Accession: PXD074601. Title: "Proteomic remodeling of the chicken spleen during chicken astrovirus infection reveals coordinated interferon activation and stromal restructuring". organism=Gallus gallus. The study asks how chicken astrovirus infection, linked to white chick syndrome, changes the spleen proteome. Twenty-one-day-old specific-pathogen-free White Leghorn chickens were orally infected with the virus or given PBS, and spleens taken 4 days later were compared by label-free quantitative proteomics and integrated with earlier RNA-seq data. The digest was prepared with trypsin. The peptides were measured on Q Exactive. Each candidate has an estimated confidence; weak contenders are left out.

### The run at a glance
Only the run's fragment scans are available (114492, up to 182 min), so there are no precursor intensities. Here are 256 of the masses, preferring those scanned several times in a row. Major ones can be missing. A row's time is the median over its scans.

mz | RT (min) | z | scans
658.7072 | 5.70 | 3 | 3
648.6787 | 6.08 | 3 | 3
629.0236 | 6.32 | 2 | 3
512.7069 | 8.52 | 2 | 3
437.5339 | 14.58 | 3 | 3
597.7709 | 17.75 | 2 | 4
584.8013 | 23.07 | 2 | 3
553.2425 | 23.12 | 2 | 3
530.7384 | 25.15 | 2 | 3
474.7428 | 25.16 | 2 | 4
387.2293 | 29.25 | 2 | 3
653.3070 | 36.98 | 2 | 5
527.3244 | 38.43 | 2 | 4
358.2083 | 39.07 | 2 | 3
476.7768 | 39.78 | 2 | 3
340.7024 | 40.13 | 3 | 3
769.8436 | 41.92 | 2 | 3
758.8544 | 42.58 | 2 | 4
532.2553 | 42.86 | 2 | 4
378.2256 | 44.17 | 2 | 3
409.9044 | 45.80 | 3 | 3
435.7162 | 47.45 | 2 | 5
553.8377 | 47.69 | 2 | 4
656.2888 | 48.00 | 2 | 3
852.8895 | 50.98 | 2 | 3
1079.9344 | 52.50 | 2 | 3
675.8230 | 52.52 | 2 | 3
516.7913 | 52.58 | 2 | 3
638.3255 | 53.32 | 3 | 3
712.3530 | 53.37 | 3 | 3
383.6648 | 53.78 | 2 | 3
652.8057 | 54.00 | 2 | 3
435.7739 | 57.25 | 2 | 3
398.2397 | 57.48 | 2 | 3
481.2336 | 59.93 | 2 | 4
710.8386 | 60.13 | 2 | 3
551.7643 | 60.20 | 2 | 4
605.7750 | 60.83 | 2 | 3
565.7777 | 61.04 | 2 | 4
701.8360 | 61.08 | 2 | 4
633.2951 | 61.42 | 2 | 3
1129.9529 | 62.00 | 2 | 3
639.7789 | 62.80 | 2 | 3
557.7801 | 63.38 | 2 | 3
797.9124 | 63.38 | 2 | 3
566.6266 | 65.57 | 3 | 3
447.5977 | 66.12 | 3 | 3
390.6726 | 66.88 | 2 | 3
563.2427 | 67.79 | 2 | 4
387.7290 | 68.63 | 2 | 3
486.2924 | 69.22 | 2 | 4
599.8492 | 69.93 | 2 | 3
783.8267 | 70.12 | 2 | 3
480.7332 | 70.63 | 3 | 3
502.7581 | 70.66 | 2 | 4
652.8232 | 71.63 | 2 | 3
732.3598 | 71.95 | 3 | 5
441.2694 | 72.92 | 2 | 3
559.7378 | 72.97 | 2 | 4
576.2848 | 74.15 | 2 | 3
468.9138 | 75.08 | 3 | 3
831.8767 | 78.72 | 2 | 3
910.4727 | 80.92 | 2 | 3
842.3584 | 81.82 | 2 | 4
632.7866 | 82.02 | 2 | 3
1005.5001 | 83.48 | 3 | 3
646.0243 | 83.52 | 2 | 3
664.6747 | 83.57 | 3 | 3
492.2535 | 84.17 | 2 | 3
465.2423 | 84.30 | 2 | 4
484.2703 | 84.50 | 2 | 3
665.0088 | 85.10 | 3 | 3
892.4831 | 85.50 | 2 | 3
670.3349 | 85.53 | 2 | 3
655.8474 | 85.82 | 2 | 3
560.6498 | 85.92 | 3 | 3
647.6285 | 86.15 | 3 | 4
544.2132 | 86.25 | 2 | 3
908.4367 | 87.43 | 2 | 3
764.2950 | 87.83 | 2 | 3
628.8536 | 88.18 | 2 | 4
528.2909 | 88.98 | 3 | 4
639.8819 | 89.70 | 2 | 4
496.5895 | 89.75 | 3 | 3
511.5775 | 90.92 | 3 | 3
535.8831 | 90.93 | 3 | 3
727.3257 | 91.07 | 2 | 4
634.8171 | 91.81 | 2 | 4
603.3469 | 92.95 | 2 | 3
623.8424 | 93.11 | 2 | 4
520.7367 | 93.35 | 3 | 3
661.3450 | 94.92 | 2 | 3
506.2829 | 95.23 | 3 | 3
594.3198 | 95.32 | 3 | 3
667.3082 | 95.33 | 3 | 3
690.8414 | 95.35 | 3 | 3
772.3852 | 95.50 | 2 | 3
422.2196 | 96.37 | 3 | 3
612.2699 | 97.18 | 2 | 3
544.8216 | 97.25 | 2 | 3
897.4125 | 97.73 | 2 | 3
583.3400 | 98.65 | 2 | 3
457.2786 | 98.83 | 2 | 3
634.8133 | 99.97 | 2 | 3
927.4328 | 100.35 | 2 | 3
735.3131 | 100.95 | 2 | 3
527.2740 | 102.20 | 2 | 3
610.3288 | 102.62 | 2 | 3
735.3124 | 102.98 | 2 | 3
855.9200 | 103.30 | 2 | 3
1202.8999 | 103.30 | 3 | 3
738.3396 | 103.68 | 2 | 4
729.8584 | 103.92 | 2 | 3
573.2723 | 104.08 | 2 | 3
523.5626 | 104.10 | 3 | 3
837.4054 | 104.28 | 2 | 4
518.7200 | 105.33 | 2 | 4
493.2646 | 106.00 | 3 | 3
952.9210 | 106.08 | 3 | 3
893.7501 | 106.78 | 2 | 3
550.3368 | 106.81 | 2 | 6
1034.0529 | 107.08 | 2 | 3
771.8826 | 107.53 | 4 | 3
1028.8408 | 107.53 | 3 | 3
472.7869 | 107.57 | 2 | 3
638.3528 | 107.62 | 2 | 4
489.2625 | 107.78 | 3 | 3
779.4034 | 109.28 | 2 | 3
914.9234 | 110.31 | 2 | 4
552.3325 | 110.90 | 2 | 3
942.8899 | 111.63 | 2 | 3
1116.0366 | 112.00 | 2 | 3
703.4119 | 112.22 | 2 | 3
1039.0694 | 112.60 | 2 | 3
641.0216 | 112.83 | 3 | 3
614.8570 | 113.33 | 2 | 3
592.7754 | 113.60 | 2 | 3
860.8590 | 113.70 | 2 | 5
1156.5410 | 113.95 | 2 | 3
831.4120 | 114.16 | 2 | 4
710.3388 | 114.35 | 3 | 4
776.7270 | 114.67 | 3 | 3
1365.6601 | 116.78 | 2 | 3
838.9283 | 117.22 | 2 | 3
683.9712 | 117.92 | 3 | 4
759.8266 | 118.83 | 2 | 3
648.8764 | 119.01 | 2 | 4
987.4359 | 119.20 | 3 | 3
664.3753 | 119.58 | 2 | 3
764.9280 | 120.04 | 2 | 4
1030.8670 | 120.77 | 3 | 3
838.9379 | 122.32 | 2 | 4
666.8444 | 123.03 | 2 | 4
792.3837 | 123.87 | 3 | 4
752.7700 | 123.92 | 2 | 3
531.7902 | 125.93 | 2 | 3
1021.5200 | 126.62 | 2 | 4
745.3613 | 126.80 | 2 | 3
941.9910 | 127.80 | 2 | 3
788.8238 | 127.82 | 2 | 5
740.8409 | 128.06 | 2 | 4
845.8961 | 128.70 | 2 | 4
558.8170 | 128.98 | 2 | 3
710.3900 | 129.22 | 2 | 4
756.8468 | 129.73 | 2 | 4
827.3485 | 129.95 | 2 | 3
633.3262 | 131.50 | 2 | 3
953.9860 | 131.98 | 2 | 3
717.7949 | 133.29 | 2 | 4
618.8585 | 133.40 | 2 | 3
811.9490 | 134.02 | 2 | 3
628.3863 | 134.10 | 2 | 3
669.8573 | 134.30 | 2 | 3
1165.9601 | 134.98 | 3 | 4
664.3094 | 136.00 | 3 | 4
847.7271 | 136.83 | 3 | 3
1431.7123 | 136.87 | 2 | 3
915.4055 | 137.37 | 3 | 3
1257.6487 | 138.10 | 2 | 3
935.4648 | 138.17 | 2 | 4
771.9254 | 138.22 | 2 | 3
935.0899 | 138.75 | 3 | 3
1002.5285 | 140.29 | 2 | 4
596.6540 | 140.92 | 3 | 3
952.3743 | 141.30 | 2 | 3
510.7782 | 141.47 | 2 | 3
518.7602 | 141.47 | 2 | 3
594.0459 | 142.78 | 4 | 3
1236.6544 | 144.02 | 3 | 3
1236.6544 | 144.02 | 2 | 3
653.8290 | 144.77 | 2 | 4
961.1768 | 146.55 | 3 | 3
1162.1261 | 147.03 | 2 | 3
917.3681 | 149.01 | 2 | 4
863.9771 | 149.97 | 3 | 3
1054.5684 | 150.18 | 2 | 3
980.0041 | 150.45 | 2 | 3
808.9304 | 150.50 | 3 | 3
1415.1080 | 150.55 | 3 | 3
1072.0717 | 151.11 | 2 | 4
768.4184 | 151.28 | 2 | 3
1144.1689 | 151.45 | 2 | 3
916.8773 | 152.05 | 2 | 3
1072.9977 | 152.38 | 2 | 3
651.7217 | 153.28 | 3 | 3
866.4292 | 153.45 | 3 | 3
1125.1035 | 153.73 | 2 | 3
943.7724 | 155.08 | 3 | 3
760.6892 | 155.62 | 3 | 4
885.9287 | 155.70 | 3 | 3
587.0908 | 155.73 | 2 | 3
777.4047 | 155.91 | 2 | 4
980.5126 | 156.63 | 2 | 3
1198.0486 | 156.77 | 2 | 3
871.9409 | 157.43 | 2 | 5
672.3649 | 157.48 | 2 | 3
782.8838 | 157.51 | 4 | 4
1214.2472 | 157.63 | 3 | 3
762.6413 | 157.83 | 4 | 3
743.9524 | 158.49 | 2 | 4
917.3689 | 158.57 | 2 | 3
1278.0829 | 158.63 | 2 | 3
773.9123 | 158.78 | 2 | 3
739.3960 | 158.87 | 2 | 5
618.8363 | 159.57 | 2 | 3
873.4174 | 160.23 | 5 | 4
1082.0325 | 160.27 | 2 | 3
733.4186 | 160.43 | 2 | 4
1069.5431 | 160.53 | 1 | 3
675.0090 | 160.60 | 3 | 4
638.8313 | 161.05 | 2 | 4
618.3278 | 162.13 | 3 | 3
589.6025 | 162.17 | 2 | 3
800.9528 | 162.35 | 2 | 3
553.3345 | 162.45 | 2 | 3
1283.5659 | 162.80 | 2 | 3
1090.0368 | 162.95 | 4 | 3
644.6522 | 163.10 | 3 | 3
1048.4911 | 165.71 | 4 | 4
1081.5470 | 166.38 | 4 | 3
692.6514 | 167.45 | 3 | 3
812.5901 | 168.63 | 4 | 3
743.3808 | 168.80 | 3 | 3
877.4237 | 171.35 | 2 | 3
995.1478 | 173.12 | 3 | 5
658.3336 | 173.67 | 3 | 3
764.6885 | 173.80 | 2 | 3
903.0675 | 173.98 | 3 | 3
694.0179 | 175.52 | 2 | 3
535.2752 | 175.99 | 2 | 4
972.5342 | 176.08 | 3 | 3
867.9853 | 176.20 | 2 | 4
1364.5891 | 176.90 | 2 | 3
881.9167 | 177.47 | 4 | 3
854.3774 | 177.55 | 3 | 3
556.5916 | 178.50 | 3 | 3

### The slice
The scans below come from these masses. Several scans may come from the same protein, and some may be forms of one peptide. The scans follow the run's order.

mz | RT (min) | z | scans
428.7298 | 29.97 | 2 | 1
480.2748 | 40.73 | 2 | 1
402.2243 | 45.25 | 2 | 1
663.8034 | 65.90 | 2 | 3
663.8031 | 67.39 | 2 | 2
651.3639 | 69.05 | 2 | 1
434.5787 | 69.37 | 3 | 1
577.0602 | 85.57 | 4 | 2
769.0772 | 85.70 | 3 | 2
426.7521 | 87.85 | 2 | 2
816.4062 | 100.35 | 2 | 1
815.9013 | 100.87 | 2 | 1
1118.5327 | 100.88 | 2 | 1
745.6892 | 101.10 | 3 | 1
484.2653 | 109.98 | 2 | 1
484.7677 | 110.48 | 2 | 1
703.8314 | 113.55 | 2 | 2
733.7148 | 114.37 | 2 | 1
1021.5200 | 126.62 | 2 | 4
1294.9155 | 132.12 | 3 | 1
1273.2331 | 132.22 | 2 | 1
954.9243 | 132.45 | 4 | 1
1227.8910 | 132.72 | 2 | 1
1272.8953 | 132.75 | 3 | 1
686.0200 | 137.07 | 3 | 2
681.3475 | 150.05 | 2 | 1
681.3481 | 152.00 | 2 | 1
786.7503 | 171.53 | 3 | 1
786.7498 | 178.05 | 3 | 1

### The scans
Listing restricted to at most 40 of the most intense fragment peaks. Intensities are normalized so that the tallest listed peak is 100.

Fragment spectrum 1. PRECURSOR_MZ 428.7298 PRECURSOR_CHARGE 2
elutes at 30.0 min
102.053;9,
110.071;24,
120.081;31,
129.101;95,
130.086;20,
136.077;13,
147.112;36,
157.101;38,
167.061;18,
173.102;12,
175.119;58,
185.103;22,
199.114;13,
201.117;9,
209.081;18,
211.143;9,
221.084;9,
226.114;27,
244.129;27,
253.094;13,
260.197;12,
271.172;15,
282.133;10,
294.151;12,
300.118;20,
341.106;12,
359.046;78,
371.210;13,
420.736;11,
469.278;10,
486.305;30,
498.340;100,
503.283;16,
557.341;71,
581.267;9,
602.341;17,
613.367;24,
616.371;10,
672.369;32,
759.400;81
Explained peaks: y7 759.400 | y5 557.341 | y1 175.119 | y6 672.369 | y4 486.305 | b3 300.118 | y4-NH3 469.278
ID: PSDAPTLR
Chance of being right: 0.99
From: protein disulfide-isomerase (PDIA2, A0A1D5PKM6)

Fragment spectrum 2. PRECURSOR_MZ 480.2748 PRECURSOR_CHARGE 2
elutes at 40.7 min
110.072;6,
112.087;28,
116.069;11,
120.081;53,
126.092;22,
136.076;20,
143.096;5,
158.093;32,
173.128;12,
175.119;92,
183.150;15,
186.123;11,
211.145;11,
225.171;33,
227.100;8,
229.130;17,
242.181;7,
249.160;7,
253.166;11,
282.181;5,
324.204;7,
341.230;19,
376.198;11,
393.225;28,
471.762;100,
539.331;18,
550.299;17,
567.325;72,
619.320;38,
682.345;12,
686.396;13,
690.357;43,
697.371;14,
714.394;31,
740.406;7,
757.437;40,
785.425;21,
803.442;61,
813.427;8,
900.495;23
Explained peaks: precursor-NH3^2 471.762 | y1 175.119 | b5 567.325 | y7 803.442 | imm. F 120.081 | y6 690.357 | a7 757.437 | y5 619.320 | y1-NH3 158.093 | b6 714.394 | y3 393.225 | imm. R-NH3 112.087 | b7 785.425 | b3 341.230 | a5 539.331 | y2-NH3 229.130 | b5-NH3 550.299 | b6-NH3 697.371 | a6 686.396 | b2-NH3 253.166 | y3-NH3 376.198 | b3-NH3 324.204 | int LAP 282.181
ID: RLAPEFAR
Chance of being right: 0.99
From: protein disulfide-isomerase (PDIA2, A0A1D5PKM6)

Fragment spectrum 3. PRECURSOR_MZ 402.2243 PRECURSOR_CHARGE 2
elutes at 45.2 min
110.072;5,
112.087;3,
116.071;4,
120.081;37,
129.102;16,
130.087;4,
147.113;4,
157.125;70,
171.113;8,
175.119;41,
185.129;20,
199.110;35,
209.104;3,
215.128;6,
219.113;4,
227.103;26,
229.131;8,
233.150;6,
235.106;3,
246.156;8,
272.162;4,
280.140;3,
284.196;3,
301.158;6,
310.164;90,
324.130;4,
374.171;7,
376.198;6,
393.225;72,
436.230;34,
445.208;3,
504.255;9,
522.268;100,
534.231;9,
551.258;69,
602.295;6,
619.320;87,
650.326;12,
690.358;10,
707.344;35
Compared with scan 2, this peptide measures about 156.10 Da lighter. Recurring here: scan 2's y1, y3, y5 and y6. Moved by the same mass: scan 2's b3 to 185.129 (b2 here).
Explained peaks: y4 522.268 | y5^2 310.164 | y5 619.320 | y3 393.225 | y1 175.119 | imm. F 120.081 | int PE-CO 199.110 | int PE 227.103 | b2 185.129 | y6 690.358 | y4-H2O 504.255 | y2-NH3 229.131 | y2 246.156 | int PEF 374.171 | y5-NH3 602.295 | y3-NH3 376.198 | y5-H2O^2 301.158 | int FA 219.113 | imm. R-NH3 112.087 | int APEF 445.208
ID: LAPEFAR
Chance of being right: 0.99
From: protein disulfide-isomerase (PDIA2, A0A1D5PKM6)

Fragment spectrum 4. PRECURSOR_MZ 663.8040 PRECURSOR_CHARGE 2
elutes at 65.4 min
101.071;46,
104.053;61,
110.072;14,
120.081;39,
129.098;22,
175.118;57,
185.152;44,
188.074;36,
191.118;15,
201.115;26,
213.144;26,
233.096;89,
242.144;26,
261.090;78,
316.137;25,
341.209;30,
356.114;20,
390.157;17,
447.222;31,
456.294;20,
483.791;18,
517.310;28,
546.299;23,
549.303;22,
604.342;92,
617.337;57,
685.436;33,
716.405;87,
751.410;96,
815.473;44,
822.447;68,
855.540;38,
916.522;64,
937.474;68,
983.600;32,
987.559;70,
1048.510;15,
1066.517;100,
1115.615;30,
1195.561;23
Explained peaks: y10 1066.517 | y7 751.410 | y6 604.342 | a2 233.096 | b2 261.090 | y9 937.474 | y8 822.447 | imm. M 104.053 | y1 175.118 | imm. F 120.081 | y5 517.310 | y11 1195.561 | y10-H2O 1048.510
ID: MEEDAFSATAVR
Chance of being right: 0.99
From: protein disulfide-isomerase (PDIA2, A0A1D5PKM6)
Likely co-fragmented peptide: VLQATVVAVGSGAR, charge 2, m/z 664.39; its peaks: y6 546.299 | y7 617.337 | y8 716.405 | y9 815.473 | y10 916.522 | y11 987.559 | y12 1115.615

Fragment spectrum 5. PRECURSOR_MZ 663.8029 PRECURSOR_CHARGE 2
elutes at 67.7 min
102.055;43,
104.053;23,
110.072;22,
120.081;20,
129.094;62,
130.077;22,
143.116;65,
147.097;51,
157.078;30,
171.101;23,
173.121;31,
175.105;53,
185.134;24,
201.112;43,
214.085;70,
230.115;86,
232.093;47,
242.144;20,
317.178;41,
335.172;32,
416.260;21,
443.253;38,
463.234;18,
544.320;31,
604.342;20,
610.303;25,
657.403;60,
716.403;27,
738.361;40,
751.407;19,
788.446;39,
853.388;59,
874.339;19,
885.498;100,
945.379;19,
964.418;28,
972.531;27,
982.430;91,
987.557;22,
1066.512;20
The same precursor as scan 4, but 2 min later. The peaks in common include that scan's y6, y7 and y10.
Explained peaks: imm. E 102.055 | imm. M 104.053 | imm. F 120.081 | y6 604.342 | y10 1066.512 | y7 751.407
ID: MEEDAFSATAVR
Chance of being right: 0.90
From: protein disulfide-isomerase (PDIA2, A0A1D5PKM6)

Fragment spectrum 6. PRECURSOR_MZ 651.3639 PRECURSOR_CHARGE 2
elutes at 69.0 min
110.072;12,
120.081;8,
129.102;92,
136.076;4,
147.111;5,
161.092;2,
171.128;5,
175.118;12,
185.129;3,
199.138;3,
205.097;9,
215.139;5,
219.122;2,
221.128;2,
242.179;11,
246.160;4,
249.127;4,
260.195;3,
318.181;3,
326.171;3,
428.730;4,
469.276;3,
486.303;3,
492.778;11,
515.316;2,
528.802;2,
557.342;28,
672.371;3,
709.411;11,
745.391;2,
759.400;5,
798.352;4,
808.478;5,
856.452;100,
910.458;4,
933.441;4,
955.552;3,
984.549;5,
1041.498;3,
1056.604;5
Against scan 1, the neutral mass is about 445.27 Da heavier. The peaks in common include that scan's y1, y4, y5, y6 and y7. Shifted by that mass: scan 1's b3 to 745.391 (b7 here).
Explained peaks: y8 856.452 | y5 557.342 | y1 175.118 | y9^2 492.778 | b2 205.097 | imm. F 120.081 | y7 759.400 | int TL 215.139 | y9 984.549 | y8^2 428.730 | y4 486.303 | b3 318.181 | y6 672.371 | y4-NH3 469.276 | b7 745.391
ID: FGLKPSDAPTLR
Chance of being right: 0.99
From: protein disulfide-isomerase (PDIA2, A0A1D5PKM6)

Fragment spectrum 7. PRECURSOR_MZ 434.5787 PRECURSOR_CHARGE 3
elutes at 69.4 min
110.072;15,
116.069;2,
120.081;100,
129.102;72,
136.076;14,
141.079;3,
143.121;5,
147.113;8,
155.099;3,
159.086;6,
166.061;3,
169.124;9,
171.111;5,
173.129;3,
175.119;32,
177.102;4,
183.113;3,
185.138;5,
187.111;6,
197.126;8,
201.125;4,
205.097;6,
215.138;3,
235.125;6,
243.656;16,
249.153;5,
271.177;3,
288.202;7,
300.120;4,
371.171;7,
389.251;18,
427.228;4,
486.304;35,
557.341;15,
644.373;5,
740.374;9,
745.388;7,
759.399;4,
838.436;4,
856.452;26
Same neutral mass as scan 6, at another charge and at about the same time. Recurring here: that scan's b2, b7, y1, y4, y5, y7 and y8.
Explained peaks: imm. F 120.081 | y4 486.304 | y1 175.119 | y8 856.452 | y3 389.251 | y4^2 243.656 | y5 557.341 | int TL-H2O 197.126 | y2 288.202 | b7 745.388 | b2 205.097 | y8-H2O 838.436 | int PSD 300.120 | a2 177.102 | y7 759.399 | y2-NH3 271.177 | int TL 215.138
ID: FGLKPSDAPTLR
Chance of being right: 0.99
From: protein disulfide-isomerase (PDIA2, A0A1D5PKM6)

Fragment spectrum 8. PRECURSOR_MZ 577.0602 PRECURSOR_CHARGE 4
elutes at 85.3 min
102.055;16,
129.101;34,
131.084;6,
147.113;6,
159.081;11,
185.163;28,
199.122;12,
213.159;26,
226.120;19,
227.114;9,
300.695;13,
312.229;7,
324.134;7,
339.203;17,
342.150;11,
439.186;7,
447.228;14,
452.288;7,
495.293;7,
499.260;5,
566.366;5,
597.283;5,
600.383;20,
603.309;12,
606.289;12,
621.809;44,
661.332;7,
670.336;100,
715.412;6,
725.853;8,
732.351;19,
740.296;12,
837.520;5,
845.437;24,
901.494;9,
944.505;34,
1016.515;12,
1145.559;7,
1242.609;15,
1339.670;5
Explained peaks: y11^2 670.336 | y10^2 621.809 | y1-H2O 129.101 | y5 600.383 | int PQ 226.120 | int PQL 339.203 | imm. E 102.055 | y10 1242.609 | y11^3 447.228 | y5^2 300.695 | y8 1016.515 | y7 901.494 | y12-H2O^2 725.853 | y9 1145.559 | int PQLL 452.288 | y11-H2O^2 661.332 | int PPED 439.186 | y1 147.113 | y6 715.412 | b5 566.366 | y11 1339.670 | b8 837.520
ID: VKPQLLSAEPPEDWDTRPVK
Chance of being right: 0.99
From: protein disulfide-isomerase (PDIA2, A0A1D5PKM6)

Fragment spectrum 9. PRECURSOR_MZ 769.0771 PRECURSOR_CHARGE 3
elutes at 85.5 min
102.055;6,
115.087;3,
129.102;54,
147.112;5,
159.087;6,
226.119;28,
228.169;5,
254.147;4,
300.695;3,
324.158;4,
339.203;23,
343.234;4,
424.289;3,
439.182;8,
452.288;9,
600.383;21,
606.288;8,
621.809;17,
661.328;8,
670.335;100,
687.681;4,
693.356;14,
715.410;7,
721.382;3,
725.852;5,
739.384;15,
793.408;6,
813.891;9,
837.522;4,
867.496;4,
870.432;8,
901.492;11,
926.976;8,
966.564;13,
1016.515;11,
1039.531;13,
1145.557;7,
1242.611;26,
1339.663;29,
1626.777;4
Same neutral mass as scan 8, at another charge and at about the same time. The peaks in common include that scan's y6, y7, y8, y9, y10, y10^2, y11 and y11^2.
Explained peaks: y11^2 670.335 | y1-H2O 129.102 | y11 1339.663 | int PQ 226.119 | y10 1242.611 | int PQL 339.203 | y5 600.383 | y10^2 621.809 | y18^3 693.356 | y18^2 1039.531 | b9 966.564 | y7 901.492 | y8 1016.515 | y14^2 813.891 | int PQLL 452.288 | y16^2 926.976 | y11-H2O^2 661.328 | y15^2 870.432 | int PPED 439.182 | y6 715.410 | y9 1145.557 | imm. E 102.055 | b2 228.169 | y1 147.112 | y12-H2O^2 725.852 | int EPP 324.158 | y14 1626.777 | y3 343.234 | b8 837.522 | y5^2 300.695
ID: VKPQLLSAEPPEDWDTRPVK
Chance of being right: 0.99
From: protein disulfide-isomerase (PDIA2, A0A1D5PKM6)

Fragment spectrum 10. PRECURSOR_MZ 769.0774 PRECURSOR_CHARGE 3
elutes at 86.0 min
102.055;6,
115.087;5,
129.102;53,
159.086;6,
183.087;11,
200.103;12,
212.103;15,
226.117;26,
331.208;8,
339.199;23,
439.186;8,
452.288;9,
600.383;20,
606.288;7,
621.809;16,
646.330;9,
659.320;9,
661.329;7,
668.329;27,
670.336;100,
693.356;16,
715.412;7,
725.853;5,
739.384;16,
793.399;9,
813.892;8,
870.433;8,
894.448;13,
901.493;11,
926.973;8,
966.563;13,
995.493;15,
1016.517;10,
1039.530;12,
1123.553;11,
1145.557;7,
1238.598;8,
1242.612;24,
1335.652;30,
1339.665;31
The same precursor as scan 9. Recurring here: scan 9's y10^2, y11, y11^2, y14^2, y15^2, y16^2, y18^2 and y18^3.
Explained peaks: y11^2 670.336 | y1-H2O 129.102 | y11 1339.665 | int PQ 226.117 | y10 1242.612 | y5 600.383 | y10^2 621.809 | y18^3 693.356 | b9 966.563 | y18^2 1039.530 | y7 901.493 | y8 1016.517 | int PQLL 452.288 | y16^2 926.973 | y15^2 870.433 | y14^2 813.892 | int PPED 439.186 | y6 715.412 | y9 1145.557 | y11-H2O^2 661.329 | imm. E 102.055 | y12-H2O^2 725.853
ID: VKPQLLSAEPPEDWDTRPVK
Chance of being right: 0.99
From: protein disulfide-isomerase (PDIA2, A0A1D5PKM6)

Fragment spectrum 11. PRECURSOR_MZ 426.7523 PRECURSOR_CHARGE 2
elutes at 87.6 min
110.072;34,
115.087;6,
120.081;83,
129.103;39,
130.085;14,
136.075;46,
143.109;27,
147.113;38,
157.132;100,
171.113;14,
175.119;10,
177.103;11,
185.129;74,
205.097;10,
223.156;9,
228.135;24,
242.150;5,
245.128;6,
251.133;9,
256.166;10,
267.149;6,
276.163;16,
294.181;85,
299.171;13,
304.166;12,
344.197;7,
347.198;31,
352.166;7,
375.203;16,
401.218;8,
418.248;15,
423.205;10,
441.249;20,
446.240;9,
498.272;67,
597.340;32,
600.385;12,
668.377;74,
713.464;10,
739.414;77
Explained peaks: a2 157.132 | y2 294.181 | imm. F 120.081 | y7 739.414 | y6 668.377 | b2 185.129 | y4 498.272 | y1-H2O 129.103 | y1 147.113 | y5 597.340 | int AVG 228.135 | y3 441.249 | int AVGF 375.203 | y1-NH3 130.085 | int AV 171.113 | y5^2 299.171 | int VGF 304.166 | int GF-CO 177.103 | b3 256.166 | int GF 205.097 | int GFF 352.166 | int AAV 242.150
ID: IAAVGFFK
Chance of being right: 0.99
From: protein disulfide-isomerase (PDIA2, A0A1D5PKM6)

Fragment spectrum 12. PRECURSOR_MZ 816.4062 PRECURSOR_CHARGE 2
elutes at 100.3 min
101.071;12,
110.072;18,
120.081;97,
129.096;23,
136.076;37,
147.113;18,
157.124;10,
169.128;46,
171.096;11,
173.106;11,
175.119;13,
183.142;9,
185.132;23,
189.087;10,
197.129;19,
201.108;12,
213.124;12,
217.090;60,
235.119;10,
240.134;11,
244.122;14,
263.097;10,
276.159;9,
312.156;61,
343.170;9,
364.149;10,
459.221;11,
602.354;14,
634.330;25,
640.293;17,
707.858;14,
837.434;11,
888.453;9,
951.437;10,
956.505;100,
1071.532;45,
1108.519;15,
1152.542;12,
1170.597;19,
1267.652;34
Explained peaks: y9 956.505 | imm. F 120.081 | int PVD 312.156 | y10 1071.532 | y12 1267.652 | y12^2 634.330 | y11 1170.597 | int PV 197.129 | y1 147.113 | int PEQGLD 640.293 | y13^2 707.858 | y6 602.354 | imm. Q 101.071 | int DFPV 459.221 | a2 189.087 | b3 364.149
ID: TDFPVDPEQGLDVAK at M+1
Chance of being right: 0.99
From: protein disulfide-isomerase (PDIA2, A0A1D5PKM6)

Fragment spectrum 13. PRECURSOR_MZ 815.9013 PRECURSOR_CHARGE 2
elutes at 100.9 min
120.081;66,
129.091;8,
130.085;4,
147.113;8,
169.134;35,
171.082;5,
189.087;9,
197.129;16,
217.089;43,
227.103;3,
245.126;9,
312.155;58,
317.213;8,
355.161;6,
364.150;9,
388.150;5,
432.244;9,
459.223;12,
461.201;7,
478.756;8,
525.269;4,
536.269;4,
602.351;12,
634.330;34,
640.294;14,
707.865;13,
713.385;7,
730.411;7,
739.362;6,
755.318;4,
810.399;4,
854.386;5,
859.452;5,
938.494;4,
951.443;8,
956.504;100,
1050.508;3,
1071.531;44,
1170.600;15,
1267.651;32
Explained peaks: y9 956.504 | imm. F 120.081 | int PVD 312.155 | y10 1071.531 | int PV-CO 169.134 | y12^2 634.330 | y12 1267.651 | int PV 197.129 | y11 1170.600 | int PEQGLD 640.294 | y13^2 707.865 | int DFPV 459.223 | y6 602.351 | y4 432.244 | b3 364.150 | a2 189.087 | int FP 245.126 | y1 147.113 | y9^2 478.756 | b4 461.201 | y7-NH3 713.385 | y7 730.411 | int PEQ 355.161 | y8 859.452 | y10^2 536.269 | y9-H2O 938.494 | int PEQGL 525.269 | y1-NH3 130.085 | int PE 227.103
ID: TDFPVDPEQGLDVAK
Chance of being right: 0.99
From: protein disulfide-isomerase (PDIA2, A0A1D5PKM6)

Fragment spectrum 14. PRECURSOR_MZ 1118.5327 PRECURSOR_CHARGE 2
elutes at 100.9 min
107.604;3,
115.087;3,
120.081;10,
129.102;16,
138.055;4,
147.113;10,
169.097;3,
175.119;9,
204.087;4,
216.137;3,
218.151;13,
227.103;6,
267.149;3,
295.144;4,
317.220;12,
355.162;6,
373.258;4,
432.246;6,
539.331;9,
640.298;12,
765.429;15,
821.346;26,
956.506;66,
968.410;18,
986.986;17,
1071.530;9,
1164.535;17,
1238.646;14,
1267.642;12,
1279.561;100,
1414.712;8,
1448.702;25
Explained peaks: b11 1279.561 | y9 956.506 | b7 821.346 | b8 968.410 | y18^2 986.986 | b10 1164.535 | y1-H2O 129.102 | y2 218.151 | y12 1267.642 | int PEQGLD 640.298 | y3 317.220 | imm. F 120.081 | y1 147.113 | y10 1071.530 | y13 1414.712 | int PE 227.103 | y4 432.246 | int PEQ 355.162
ID: FDEGRTDFPVDPEQGLDVAK at M+1
Chance of being right: 0.90
From: protein disulfide-isomerase (PDIA2, A0A1D5PKM6)

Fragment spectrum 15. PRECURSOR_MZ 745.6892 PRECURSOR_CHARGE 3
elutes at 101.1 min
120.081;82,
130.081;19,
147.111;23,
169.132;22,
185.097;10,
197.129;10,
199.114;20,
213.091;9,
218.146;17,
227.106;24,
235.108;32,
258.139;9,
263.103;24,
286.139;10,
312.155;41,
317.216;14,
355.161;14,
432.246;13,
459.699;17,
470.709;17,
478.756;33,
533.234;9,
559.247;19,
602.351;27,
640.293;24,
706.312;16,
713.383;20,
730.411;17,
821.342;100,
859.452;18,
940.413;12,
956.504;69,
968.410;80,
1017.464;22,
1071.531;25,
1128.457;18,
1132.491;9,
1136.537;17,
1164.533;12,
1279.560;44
Relative to scan 13, this peptide measures about 604.26 Da heavier. Shared peaks include scan 13's y1, y4, y6, y7, y8, y9, y9^2 and y10. Shifted by that mass: scan 13's b3 to 968.410 (b8 here).
Explained peaks: b7 821.342 | imm. F 120.081 | b8 968.410 | y9 956.504 | b11 1279.560 | int PVD 312.155 | y9^2 478.756 | a2 235.108 | y6 602.351 | y10 1071.531 | b2 263.103 | int PEQGLD 640.293 | y1 147.111 | int PV-CO 169.132 | y7-NH3 713.383 | y8 859.452 | a10 1136.537 | y7 730.411 | b6 706.312 | y3 317.216 | int PEQ 355.161 | y4 432.246 | a8 940.413 | b10 1164.533 | int PV 197.129 | int GLD 286.139 | b9^2 533.234
ID: FDEGRTDFPVDPEQGLDVAK
Chance of being right: 0.99
From: protein disulfide-isomerase (PDIA2, A0A1D5PKM6)

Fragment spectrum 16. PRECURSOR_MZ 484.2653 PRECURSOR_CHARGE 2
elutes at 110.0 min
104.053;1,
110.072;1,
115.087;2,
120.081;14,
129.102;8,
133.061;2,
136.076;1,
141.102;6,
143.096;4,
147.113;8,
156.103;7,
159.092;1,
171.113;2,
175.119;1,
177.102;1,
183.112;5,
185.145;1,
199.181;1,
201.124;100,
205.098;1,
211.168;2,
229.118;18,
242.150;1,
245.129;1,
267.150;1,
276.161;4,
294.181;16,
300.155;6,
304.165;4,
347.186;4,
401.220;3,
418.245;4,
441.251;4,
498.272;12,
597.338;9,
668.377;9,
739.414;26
Compared with scan 11, the neutral mass is about 115.03 Da heavier. Shared peaks include scan 11's y1, y2, y3, y4, y5, y6 and y7. Moved by the same mass: scan 11's b2 to 300.155 (b3 here).
Explained peaks: a2 201.124 | y7 739.414 | b2 229.118 | y2 294.181 | imm. F 120.081 | y4 498.272 | y5 597.338 | y6 668.377 | y1-H2O 129.102 | y1 147.113 | b3 300.155 | y3 441.251 | int VGF 304.165 | int AV 171.113 | int GF-CO 177.102 | int GF 205.098 | int AAV 242.150
ID: DIAAVGFFK
Chance of being right: 0.99
From: protein disulfide-isomerase (PDIA2, A0A1D5PKM6)

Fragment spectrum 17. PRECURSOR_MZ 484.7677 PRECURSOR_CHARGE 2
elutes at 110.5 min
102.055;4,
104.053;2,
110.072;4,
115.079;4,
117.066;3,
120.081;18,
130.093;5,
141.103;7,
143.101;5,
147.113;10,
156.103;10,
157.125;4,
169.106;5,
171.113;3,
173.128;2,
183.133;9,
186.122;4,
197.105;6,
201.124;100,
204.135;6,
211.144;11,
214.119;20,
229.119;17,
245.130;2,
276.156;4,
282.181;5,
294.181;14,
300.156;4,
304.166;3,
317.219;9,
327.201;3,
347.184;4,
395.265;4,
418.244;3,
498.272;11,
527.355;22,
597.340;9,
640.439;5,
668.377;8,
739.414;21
Explained peaks: a2 201.124 | y7 739.414 | imm. F 120.081 | b2 229.119 | y2 294.181 | y4 498.272 | y1 147.113 | y5 597.340 | y6 668.377 | b3 300.156 | y8-NH3^2 418.244 | int AV 171.113 | int VGF 304.166
ID: DIAAVGFFK at M+1
Chance of being right: 0.99
From: protein disulfide-isomerase (PDIA2, A0A1D5PKM6)

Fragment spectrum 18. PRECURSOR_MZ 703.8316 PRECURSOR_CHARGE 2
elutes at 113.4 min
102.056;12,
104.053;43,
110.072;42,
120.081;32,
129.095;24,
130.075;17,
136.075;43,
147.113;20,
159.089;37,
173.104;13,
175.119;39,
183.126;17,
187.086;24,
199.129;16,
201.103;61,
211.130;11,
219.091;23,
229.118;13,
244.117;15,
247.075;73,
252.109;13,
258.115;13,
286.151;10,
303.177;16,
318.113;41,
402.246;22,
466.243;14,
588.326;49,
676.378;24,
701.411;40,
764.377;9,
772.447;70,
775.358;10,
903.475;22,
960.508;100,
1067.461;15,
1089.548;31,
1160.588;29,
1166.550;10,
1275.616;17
Explained peaks: y8 960.508 | b2 247.075 | y6 772.447 | y4 588.326 | imm. M 104.053 | b3 318.113 | y5 701.411 | y1 175.119 | imm. W 159.089 | y9 1089.548 | y10 1160.588 | y3 402.246 | y11 1275.616 | y2 303.177 | imm. E 102.056 | y2-NH3 286.151
ID: MDAEGMALWVQR
Chance of being right: 0.99
From: protein disulfide-isomerase (PDIA2, A0A1D5PKM6)

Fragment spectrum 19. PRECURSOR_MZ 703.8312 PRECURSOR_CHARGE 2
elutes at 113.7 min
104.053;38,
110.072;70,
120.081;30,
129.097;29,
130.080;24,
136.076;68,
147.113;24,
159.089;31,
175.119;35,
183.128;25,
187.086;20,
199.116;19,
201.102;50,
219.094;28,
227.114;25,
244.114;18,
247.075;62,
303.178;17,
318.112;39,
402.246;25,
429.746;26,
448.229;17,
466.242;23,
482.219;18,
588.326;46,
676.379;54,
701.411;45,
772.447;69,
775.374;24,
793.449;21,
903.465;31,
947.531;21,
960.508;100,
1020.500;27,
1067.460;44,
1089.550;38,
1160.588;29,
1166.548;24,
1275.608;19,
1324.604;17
The same precursor as scan 18 and at about the same time. The peaks in common include that scan's y3, y4, y5, y6, y8, y9, y10 and y11.
Explained peaks: y8 960.508 | y6 772.447 | b2 247.075 | y4 588.326 | y5 701.411 | b3 318.112 | y9 1089.550 | imm. M 104.053 | y1 175.119 | y10 1160.588 | y3 402.246 | y11 1275.608 | y2 303.178
ID: MDAEGMALWVQR
Chance of being right: 0.99
From: protein disulfide-isomerase (PDIA2, A0A1D5PKM6)

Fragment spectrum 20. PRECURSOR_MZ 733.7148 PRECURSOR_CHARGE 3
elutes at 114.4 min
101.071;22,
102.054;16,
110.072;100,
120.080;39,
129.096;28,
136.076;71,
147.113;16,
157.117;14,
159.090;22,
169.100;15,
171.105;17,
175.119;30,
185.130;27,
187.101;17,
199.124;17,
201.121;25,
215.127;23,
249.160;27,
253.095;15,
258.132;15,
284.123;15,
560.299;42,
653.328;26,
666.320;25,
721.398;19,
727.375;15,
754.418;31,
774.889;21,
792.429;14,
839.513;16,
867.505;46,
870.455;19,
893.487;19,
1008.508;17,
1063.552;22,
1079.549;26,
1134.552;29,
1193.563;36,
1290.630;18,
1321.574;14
Explained peaks: imm. H 110.072 | b9 867.505 | b11^2 560.299 | imm. F 120.080 | b8 754.418 | y1 175.119 | b13^2 653.328 | y11 1079.549 | y13^2 666.320 | b16^2 774.889 | y9 893.487 | y7 721.398 | y10 1008.508 | a9 839.513 | int HD 253.095 | precursor-H2O^3 727.375 | y8 792.429
ID: RAGPSATLLHDADTAAAFVSAR at M+1
Chance of being right: 0.90
From: protein disulfide-isomerase (PDIA2, A0A1D5PKM6)

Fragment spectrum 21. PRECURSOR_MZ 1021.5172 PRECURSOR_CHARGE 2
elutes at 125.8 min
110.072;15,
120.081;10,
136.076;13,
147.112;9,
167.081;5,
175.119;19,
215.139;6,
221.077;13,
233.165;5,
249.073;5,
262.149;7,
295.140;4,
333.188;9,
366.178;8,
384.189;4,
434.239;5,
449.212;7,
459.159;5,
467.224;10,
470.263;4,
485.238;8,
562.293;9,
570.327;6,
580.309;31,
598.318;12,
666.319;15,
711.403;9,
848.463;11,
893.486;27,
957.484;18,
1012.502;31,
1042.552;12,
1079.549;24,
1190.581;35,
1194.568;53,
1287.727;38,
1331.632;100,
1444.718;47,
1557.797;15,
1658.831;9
Explained peaks: y13 1331.632 | y12 1194.568 | y14 1444.718 | b7-H2O 580.309 | precursor-H2O^2 1012.502 | y9 893.486 | y11 1079.549 | y1 175.119 | y19^2 957.484 | imm. H 110.072 | y13^2 666.319 | y15 1557.797 | b7 598.318 | b9 848.463 | b6-H2O 467.224 | imm. F 120.081 | y3 333.188 | y5-NH3 562.293 | y16 1658.831 | b8 711.403 | b5-H2O 366.178 | b6 485.238 | a7 570.327 | int TL 215.139 | b4-H2O 295.140 | b5 384.189 | int PSATL 470.263
ID: AGPSATLLHDADTAAAFVSAR
Chance of being right: 0.99
From: protein disulfide-isomerase (PDIA2, A0A1D5PKM6)

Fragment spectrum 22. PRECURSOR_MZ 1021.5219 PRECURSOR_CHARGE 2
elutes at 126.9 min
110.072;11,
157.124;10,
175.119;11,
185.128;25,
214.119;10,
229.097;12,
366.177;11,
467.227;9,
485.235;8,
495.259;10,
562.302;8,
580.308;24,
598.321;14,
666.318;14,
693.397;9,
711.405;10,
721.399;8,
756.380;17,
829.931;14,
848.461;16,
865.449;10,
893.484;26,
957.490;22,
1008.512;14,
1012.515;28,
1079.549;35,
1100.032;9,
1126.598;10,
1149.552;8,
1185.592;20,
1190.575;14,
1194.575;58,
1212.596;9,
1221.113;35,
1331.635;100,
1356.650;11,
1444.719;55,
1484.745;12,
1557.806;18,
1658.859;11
The same precursor as scan 21. Recurring here: scan 21's y11, y12, y13, y13^2, y14, y15, y16 and y19^2.
Explained peaks: y13 1331.635 | y12 1194.575 | y14 1444.719 | y11 1079.549 | precursor-H2O^2 1012.515 | y9 893.484 | b7-H2O 580.308 | y19^2 957.490 | y15 1557.806 | b9 848.461 | y16^2 829.931 | y13^2 666.318 | y10 1008.512 | b7 598.321 | y16 1658.859 | imm. H 110.072 | y1 175.119 | b5-H2O 366.177 | y17^2 865.449 | int AAA 214.119 | b8 711.405 | b6-H2O 467.227 | b8-H2O 693.397 | y7 721.399 | y5-NH3 562.302 | b12 1149.552 | b6 485.235
ID: AGPSATLLHDADTAAAFVSAR
Chance of being right: 0.99
From: protein disulfide-isomerase (PDIA2, A0A1D5PKM6)

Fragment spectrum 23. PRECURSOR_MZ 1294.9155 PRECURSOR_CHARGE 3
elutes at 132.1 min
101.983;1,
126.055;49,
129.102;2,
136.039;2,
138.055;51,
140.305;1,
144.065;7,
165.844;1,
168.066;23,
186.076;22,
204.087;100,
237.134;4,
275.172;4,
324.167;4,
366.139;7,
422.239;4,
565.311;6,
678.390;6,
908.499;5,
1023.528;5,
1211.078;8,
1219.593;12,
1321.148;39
Explained peaks: ox HexNAc 204.087 | ox HexNAc fragment 138.055 | Y1^2 1321.148 | ox HexNAc-2H2O 168.066 | ox HexNAc-H2O 186.076 | Y0^2 1219.593 | ox HexHexNAc 366.139 | ox HexNAc fragment 144.065 | b6 678.390 | b5 565.311 | b9 1023.528 | b8 908.499 | b2 237.134 | b3 324.167 | y4 422.239 | y3 275.172 | y1-H2O 129.102
ID: VHSLQLVMDFSNETSSQIFGAK, glycosylated (about 1445 Da of glycan, composition uncertain)
Chance of being right: 0.90
From: protein disulfide-isomerase (PDIA2, A0A1D5PKM6)

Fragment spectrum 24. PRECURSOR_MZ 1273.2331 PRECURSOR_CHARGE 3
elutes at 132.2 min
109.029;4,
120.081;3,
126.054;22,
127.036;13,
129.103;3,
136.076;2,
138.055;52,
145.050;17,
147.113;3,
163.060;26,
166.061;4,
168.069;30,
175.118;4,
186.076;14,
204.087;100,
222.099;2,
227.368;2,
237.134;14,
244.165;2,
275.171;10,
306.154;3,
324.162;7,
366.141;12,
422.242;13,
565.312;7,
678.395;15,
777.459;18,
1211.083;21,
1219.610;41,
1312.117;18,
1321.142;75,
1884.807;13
Explained peaks: ox HexNAc 204.087 | Y1^2 1321.142 | ox HexNAc fragment 138.055 | Y0^2 1219.610 | b7 777.459 | b6 678.395 | ox HexNAc-H2O 186.076 | b2 237.134 | y4 422.242 | ox HexHexNAc 366.141 | y3 275.171 | b3 324.162 | b5 565.312 | y1 147.113 | imm. F 120.081 | b3-H2O 306.154 | y1-H2O 129.103
ID: VHSLQLVMDFSN[+1378.4757]ETSSQIFGAK at M+1
Chance of being right: 0.90
From: protein disulfide-isomerase (PDIA2, A0A1D5PKM6)

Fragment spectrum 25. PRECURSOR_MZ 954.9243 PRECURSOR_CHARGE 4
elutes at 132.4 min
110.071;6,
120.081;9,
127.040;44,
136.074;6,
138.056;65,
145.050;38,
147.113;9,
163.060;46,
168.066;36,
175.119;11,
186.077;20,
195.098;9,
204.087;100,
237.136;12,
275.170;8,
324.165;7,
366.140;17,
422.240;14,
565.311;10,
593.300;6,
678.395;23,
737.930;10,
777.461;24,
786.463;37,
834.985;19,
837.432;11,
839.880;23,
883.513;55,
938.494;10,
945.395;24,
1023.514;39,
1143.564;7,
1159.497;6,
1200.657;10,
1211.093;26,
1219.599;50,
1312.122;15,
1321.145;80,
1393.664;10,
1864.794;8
Explained peaks: ox HexNAc 204.087 | Y1^2 1321.145 | ox HexNAc fragment 138.056 | Y0^2 1219.599 | b9 1023.514 | ox HexNAc-2H2O 168.066 | b7 777.461 | b6 678.395 | ox HexNAc-H2O 186.077 | ox HexHexNAc 366.140 | y4 422.240 | b2 237.136 | y8 837.432 | b5 565.311 | y9 938.494 | imm. F 120.081 | y1 147.113 | y3 275.170 | b3 324.165 | imm. H 110.071
ID: VHSLQLVMDFSN[+1378.4757]ETSSQIFGAK
Chance of being right: 0.90
From: protein disulfide-isomerase (PDIA2, A0A1D5PKM6)

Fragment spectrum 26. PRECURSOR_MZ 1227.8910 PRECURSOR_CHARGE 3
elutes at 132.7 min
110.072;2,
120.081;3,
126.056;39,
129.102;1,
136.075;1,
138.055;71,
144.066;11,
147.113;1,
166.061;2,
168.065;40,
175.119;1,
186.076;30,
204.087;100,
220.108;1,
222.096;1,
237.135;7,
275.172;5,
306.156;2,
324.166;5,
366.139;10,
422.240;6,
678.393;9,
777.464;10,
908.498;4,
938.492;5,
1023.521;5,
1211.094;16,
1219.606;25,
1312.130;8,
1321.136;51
Explained peaks: ox HexNAc 204.087 | ox HexNAc fragment 138.055 | Y1^2 1321.136 | ox HexNAc-2H2O 168.065 | ox HexNAc-H2O 186.076 | Y0^2 1219.606 | ox HexNAc fragment 144.066 | b7 777.464 | ox HexHexNAc 366.139 | b6 678.393 | b2 237.135 | y4 422.240 | b9 1023.521 | y3 275.172 | b3 324.166 | y9 938.492 | b8 908.498 | imm. F 120.081 | imm. H 110.072 | b3-H2O 306.156 | y1-H2O 129.102 | y1 147.113
ID: VHSLQLVMDFSNETSSQIFGAK with an N-glycan of about 1241 Da, composition not settled, taking the precursor as the M+2 isotope peak
Chance of being right: 0.90
From: protein disulfide-isomerase (PDIA2, A0A1D5PKM6)

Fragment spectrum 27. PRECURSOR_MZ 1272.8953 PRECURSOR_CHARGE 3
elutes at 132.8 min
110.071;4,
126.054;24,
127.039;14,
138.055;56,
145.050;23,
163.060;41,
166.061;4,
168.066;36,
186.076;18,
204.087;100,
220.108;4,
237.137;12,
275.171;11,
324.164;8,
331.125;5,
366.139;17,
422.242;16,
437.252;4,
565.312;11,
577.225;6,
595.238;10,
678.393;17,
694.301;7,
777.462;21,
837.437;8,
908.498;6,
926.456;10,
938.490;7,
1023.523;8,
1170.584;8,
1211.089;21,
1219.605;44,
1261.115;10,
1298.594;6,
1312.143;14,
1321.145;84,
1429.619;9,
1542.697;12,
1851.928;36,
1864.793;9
Explained peaks: ox HexNAc 204.087 | Y1^2 1321.145 | ox HexNAc fragment 138.055 | Y0^2 1219.605 | ox HexNAc-2H2O 168.066 | b7 777.462 | ox HexNAc-H2O 186.076 | ox HexHexNAc 366.139 | b6 678.393 | y4 422.242 | b2 237.137 | b5 565.312 | y3 275.171 | b10 1170.584 | b9 1023.523 | y8 837.437 | b3 324.164 | y9 938.490 | b8 908.498 | int SNE 331.125 | imm. H 110.071 | b4 437.252
ID: VHSLQLVMDFSN[+1378.4757]ETSSQIFGAK
Chance of being right: 0.90
From: protein disulfide-isomerase (PDIA2, A0A1D5PKM6)

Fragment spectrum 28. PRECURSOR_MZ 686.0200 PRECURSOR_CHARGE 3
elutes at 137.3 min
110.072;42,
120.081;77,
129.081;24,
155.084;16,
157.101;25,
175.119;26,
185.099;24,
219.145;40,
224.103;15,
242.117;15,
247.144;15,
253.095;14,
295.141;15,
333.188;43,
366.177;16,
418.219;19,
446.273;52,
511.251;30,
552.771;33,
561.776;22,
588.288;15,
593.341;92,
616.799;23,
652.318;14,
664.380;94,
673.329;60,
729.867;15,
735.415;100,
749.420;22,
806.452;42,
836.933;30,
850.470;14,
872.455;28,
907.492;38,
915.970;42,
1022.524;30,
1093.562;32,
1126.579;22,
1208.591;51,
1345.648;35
Explained peaks: nothing assigned
ID: no confident match

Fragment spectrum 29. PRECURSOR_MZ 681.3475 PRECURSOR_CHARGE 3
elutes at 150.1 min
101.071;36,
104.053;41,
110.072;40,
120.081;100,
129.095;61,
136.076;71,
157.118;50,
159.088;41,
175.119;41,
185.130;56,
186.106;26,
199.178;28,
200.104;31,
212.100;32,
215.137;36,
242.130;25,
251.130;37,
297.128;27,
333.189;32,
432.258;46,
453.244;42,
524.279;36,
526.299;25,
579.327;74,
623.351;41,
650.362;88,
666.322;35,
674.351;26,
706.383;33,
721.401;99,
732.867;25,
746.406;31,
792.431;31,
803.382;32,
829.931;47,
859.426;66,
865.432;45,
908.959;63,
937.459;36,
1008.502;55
The same neutral mass as scan 21, in a different charge state, but 24 min later. Recurring here: that scan's y1, y3 and y13^2.
Explained peaks: imm. F 120.081 | y7 721.401 | y6 650.362 | y5 579.327 | y18^2 908.959 | y10 1008.502 | y16^2 829.931 | y4 432.258 | y1 175.119 | imm. H 110.072 | a2 101.071 | int TL 215.137 | y13^2 666.322 | y3 333.189 | y8 792.431
ID: AGPSATLLHDADTAAAFVSAR
Chance of being right: 0.99
From: protein disulfide-isomerase (PDIA2, A0A1D5PKM6)

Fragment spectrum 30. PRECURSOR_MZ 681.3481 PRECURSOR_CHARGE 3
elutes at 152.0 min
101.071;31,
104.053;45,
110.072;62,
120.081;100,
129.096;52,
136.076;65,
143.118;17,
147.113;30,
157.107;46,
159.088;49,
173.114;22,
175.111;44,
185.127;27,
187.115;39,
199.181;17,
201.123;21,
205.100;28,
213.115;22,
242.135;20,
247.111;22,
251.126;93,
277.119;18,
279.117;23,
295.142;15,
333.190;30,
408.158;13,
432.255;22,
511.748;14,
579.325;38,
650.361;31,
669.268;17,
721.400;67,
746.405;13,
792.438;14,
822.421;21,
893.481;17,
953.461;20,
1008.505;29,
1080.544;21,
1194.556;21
The same precursor as scan 29, but 2 min later. Shared peaks include that scan's y3, y4, y5, y6, y7, y8 and y10.
Explained peaks: imm. F 120.081 | y7 721.400 | imm. H 110.072 | y1-H2O 157.107 | y5 579.325 | a2 101.071 | y6 650.361 | y3 333.190 | y10 1008.505 | y4 432.255 | y12 1194.556 | y9 893.481 | b4-H2O 295.142 | y8 792.438
ID: AGPSATLLHDADTAAAFVSAR
Chance of being right: 0.90
From: protein disulfide-isomerase (PDIA2, A0A1D5PKM6)

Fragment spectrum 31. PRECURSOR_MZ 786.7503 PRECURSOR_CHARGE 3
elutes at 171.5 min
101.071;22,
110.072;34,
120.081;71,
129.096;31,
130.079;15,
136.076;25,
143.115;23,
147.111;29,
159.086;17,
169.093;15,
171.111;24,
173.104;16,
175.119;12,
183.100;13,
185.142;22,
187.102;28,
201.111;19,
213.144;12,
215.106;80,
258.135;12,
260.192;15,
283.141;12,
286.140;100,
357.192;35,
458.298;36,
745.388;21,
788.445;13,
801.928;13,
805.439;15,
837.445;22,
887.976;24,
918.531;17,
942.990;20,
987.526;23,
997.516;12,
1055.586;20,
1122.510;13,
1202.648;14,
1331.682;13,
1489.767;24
Explained peaks: b3 286.140 | b2 215.106 | imm. F 120.081 | y4 458.298 | imm. H 110.072 | y1 147.111 | y13 1489.767 | int AV 171.111 | y16^2 887.976 | y18^2 987.526 | y15^2 837.445 | imm. Q 101.071 | y13^2 745.388 | y9 1055.586 | y17-H2O^2 942.990 | y8 918.531 | y7 805.439 | y2 260.192 | y10 1202.648 | y11 1331.682 | y14^2 801.928
ID: VDAVAQTALSAEFHIEAFPTLK
Chance of being right: 0.99
From: protein disulfide-isomerase (PDIA2, A0A1D5PKM6)

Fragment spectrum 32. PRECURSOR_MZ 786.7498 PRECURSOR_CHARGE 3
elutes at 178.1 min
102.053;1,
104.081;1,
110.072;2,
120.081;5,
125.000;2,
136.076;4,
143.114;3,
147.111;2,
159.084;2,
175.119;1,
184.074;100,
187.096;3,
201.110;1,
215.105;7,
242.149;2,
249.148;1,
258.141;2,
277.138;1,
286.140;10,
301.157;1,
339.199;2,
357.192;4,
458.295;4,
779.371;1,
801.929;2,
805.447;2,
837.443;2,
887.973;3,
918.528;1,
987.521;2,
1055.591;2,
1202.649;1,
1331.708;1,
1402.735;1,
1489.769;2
The same precursor as scan 31, but 7 min later. Shared peaks include scan 31's y9, y10, y11, y13, y14^2, y15^2, y16^2 and y18^2.
Explained peaks: b3 286.140 | b2 215.105 | imm. F 120.081 | y4 458.295 | y16^2 887.973 | y18^2 987.521 | y13 1489.769 | a3 258.141 | y14^2 801.929 | y1 147.111 | y15^2 837.443 | y7 805.447 | y9 1055.591 | int AVA 242.149 | imm. H 110.072 | y8 918.528 | y10 1202.649 | y12 1402.735 | y11 1331.708
ID: VDAVAQTALSAEFHIEAFPTLK
Chance of being right: 0.99
From: protein disulfide-isomerase (PDIA2, A0A1D5PKM6)

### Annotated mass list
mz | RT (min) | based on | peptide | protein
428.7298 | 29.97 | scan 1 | PSDAPTLR | PDIA2
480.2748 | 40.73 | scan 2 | RLAPEFAR | PDIA2
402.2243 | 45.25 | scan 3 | LAPEFAR | PDIA2
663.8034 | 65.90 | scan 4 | MEEDAFSATAVR | PDIA2
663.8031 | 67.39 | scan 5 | MEEDAFSATAVR | PDIA2
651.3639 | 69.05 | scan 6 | FGLKPSDAPTLR | PDIA2
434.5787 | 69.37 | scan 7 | FGLKPSDAPTLR | PDIA2
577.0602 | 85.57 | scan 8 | VKPQLLSAEPPEDWDTRPVK | PDIA2
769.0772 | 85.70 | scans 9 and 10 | VKPQLLSAEPPEDWDTRPVK | PDIA2
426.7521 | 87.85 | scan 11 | IAAVGFFK | PDIA2
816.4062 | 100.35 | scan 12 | TDFPVDPEQGLDVAK at M+1 | PDIA2
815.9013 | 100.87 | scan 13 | TDFPVDPEQGLDVAK | PDIA2
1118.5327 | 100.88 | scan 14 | FDEGRTDFPVDPEQGLDVAK at M+1 | PDIA2
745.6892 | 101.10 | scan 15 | FDEGRTDFPVDPEQGLDVAK | PDIA2
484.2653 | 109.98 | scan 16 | DIAAVGFFK | PDIA2
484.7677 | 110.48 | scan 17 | DIAAVGFFK at M+1 | PDIA2
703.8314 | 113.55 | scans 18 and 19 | MDAEGMALWVQR | PDIA2
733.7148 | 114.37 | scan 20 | RAGPSATLLHDADTAAAFVSAR at M+1 | PDIA2
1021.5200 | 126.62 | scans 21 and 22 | AGPSATLLHDADTAAAFVSAR | PDIA2
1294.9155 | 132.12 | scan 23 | VHSLQLVMDFSNETSSQIFGAK plus an N-glycan near 1445 Da; its composition is open | PDIA2
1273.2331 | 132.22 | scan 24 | VHSLQLVMDFSN[+1378.4757]ETSSQIFGAK at M+1 | PDIA2
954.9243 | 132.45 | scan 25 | VHSLQLVMDFSN[+1378.4757]ETSSQIFGAK | PDIA2
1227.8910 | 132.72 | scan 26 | VHSLQLVMDFSNETSSQIFGAK plus an N-glycan near 1241 Da; its composition is open, taking the precursor as the M+2 isotope peak | PDIA2
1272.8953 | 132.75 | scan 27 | VHSLQLVMDFSN[+1378.4757]ETSSQIFGAK | PDIA2
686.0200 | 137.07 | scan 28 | unassigned | -
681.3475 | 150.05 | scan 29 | AGPSATLLHDADTAAAFVSAR | PDIA2
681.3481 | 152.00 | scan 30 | AGPSATLLHDADTAAAFVSAR | PDIA2
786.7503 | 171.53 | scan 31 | VDAVAQTALSAEFHIEAFPTLK | PDIA2
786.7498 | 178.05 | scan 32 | VDAVAQTALSAEFHIEAFPTLK | PDIA2

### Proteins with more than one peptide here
- Scans 1, 2, 3, 4, 5, 6, 7, 8, 9, 10, 11, 12, 13, 14, 15, 16, 17, 18, 19, 20, 21, 22, 23, 24, 25, 26, 27, 29, 30, 31 and 32: 15 peptides of protein disulfide-isomerase (PDIA2, A0A1D5PKM6). These scans cover residues 89-96, 113-134, 151-193, 240-259, 266-287, 339-350, 362-373 and 384-403 of its 539 residues.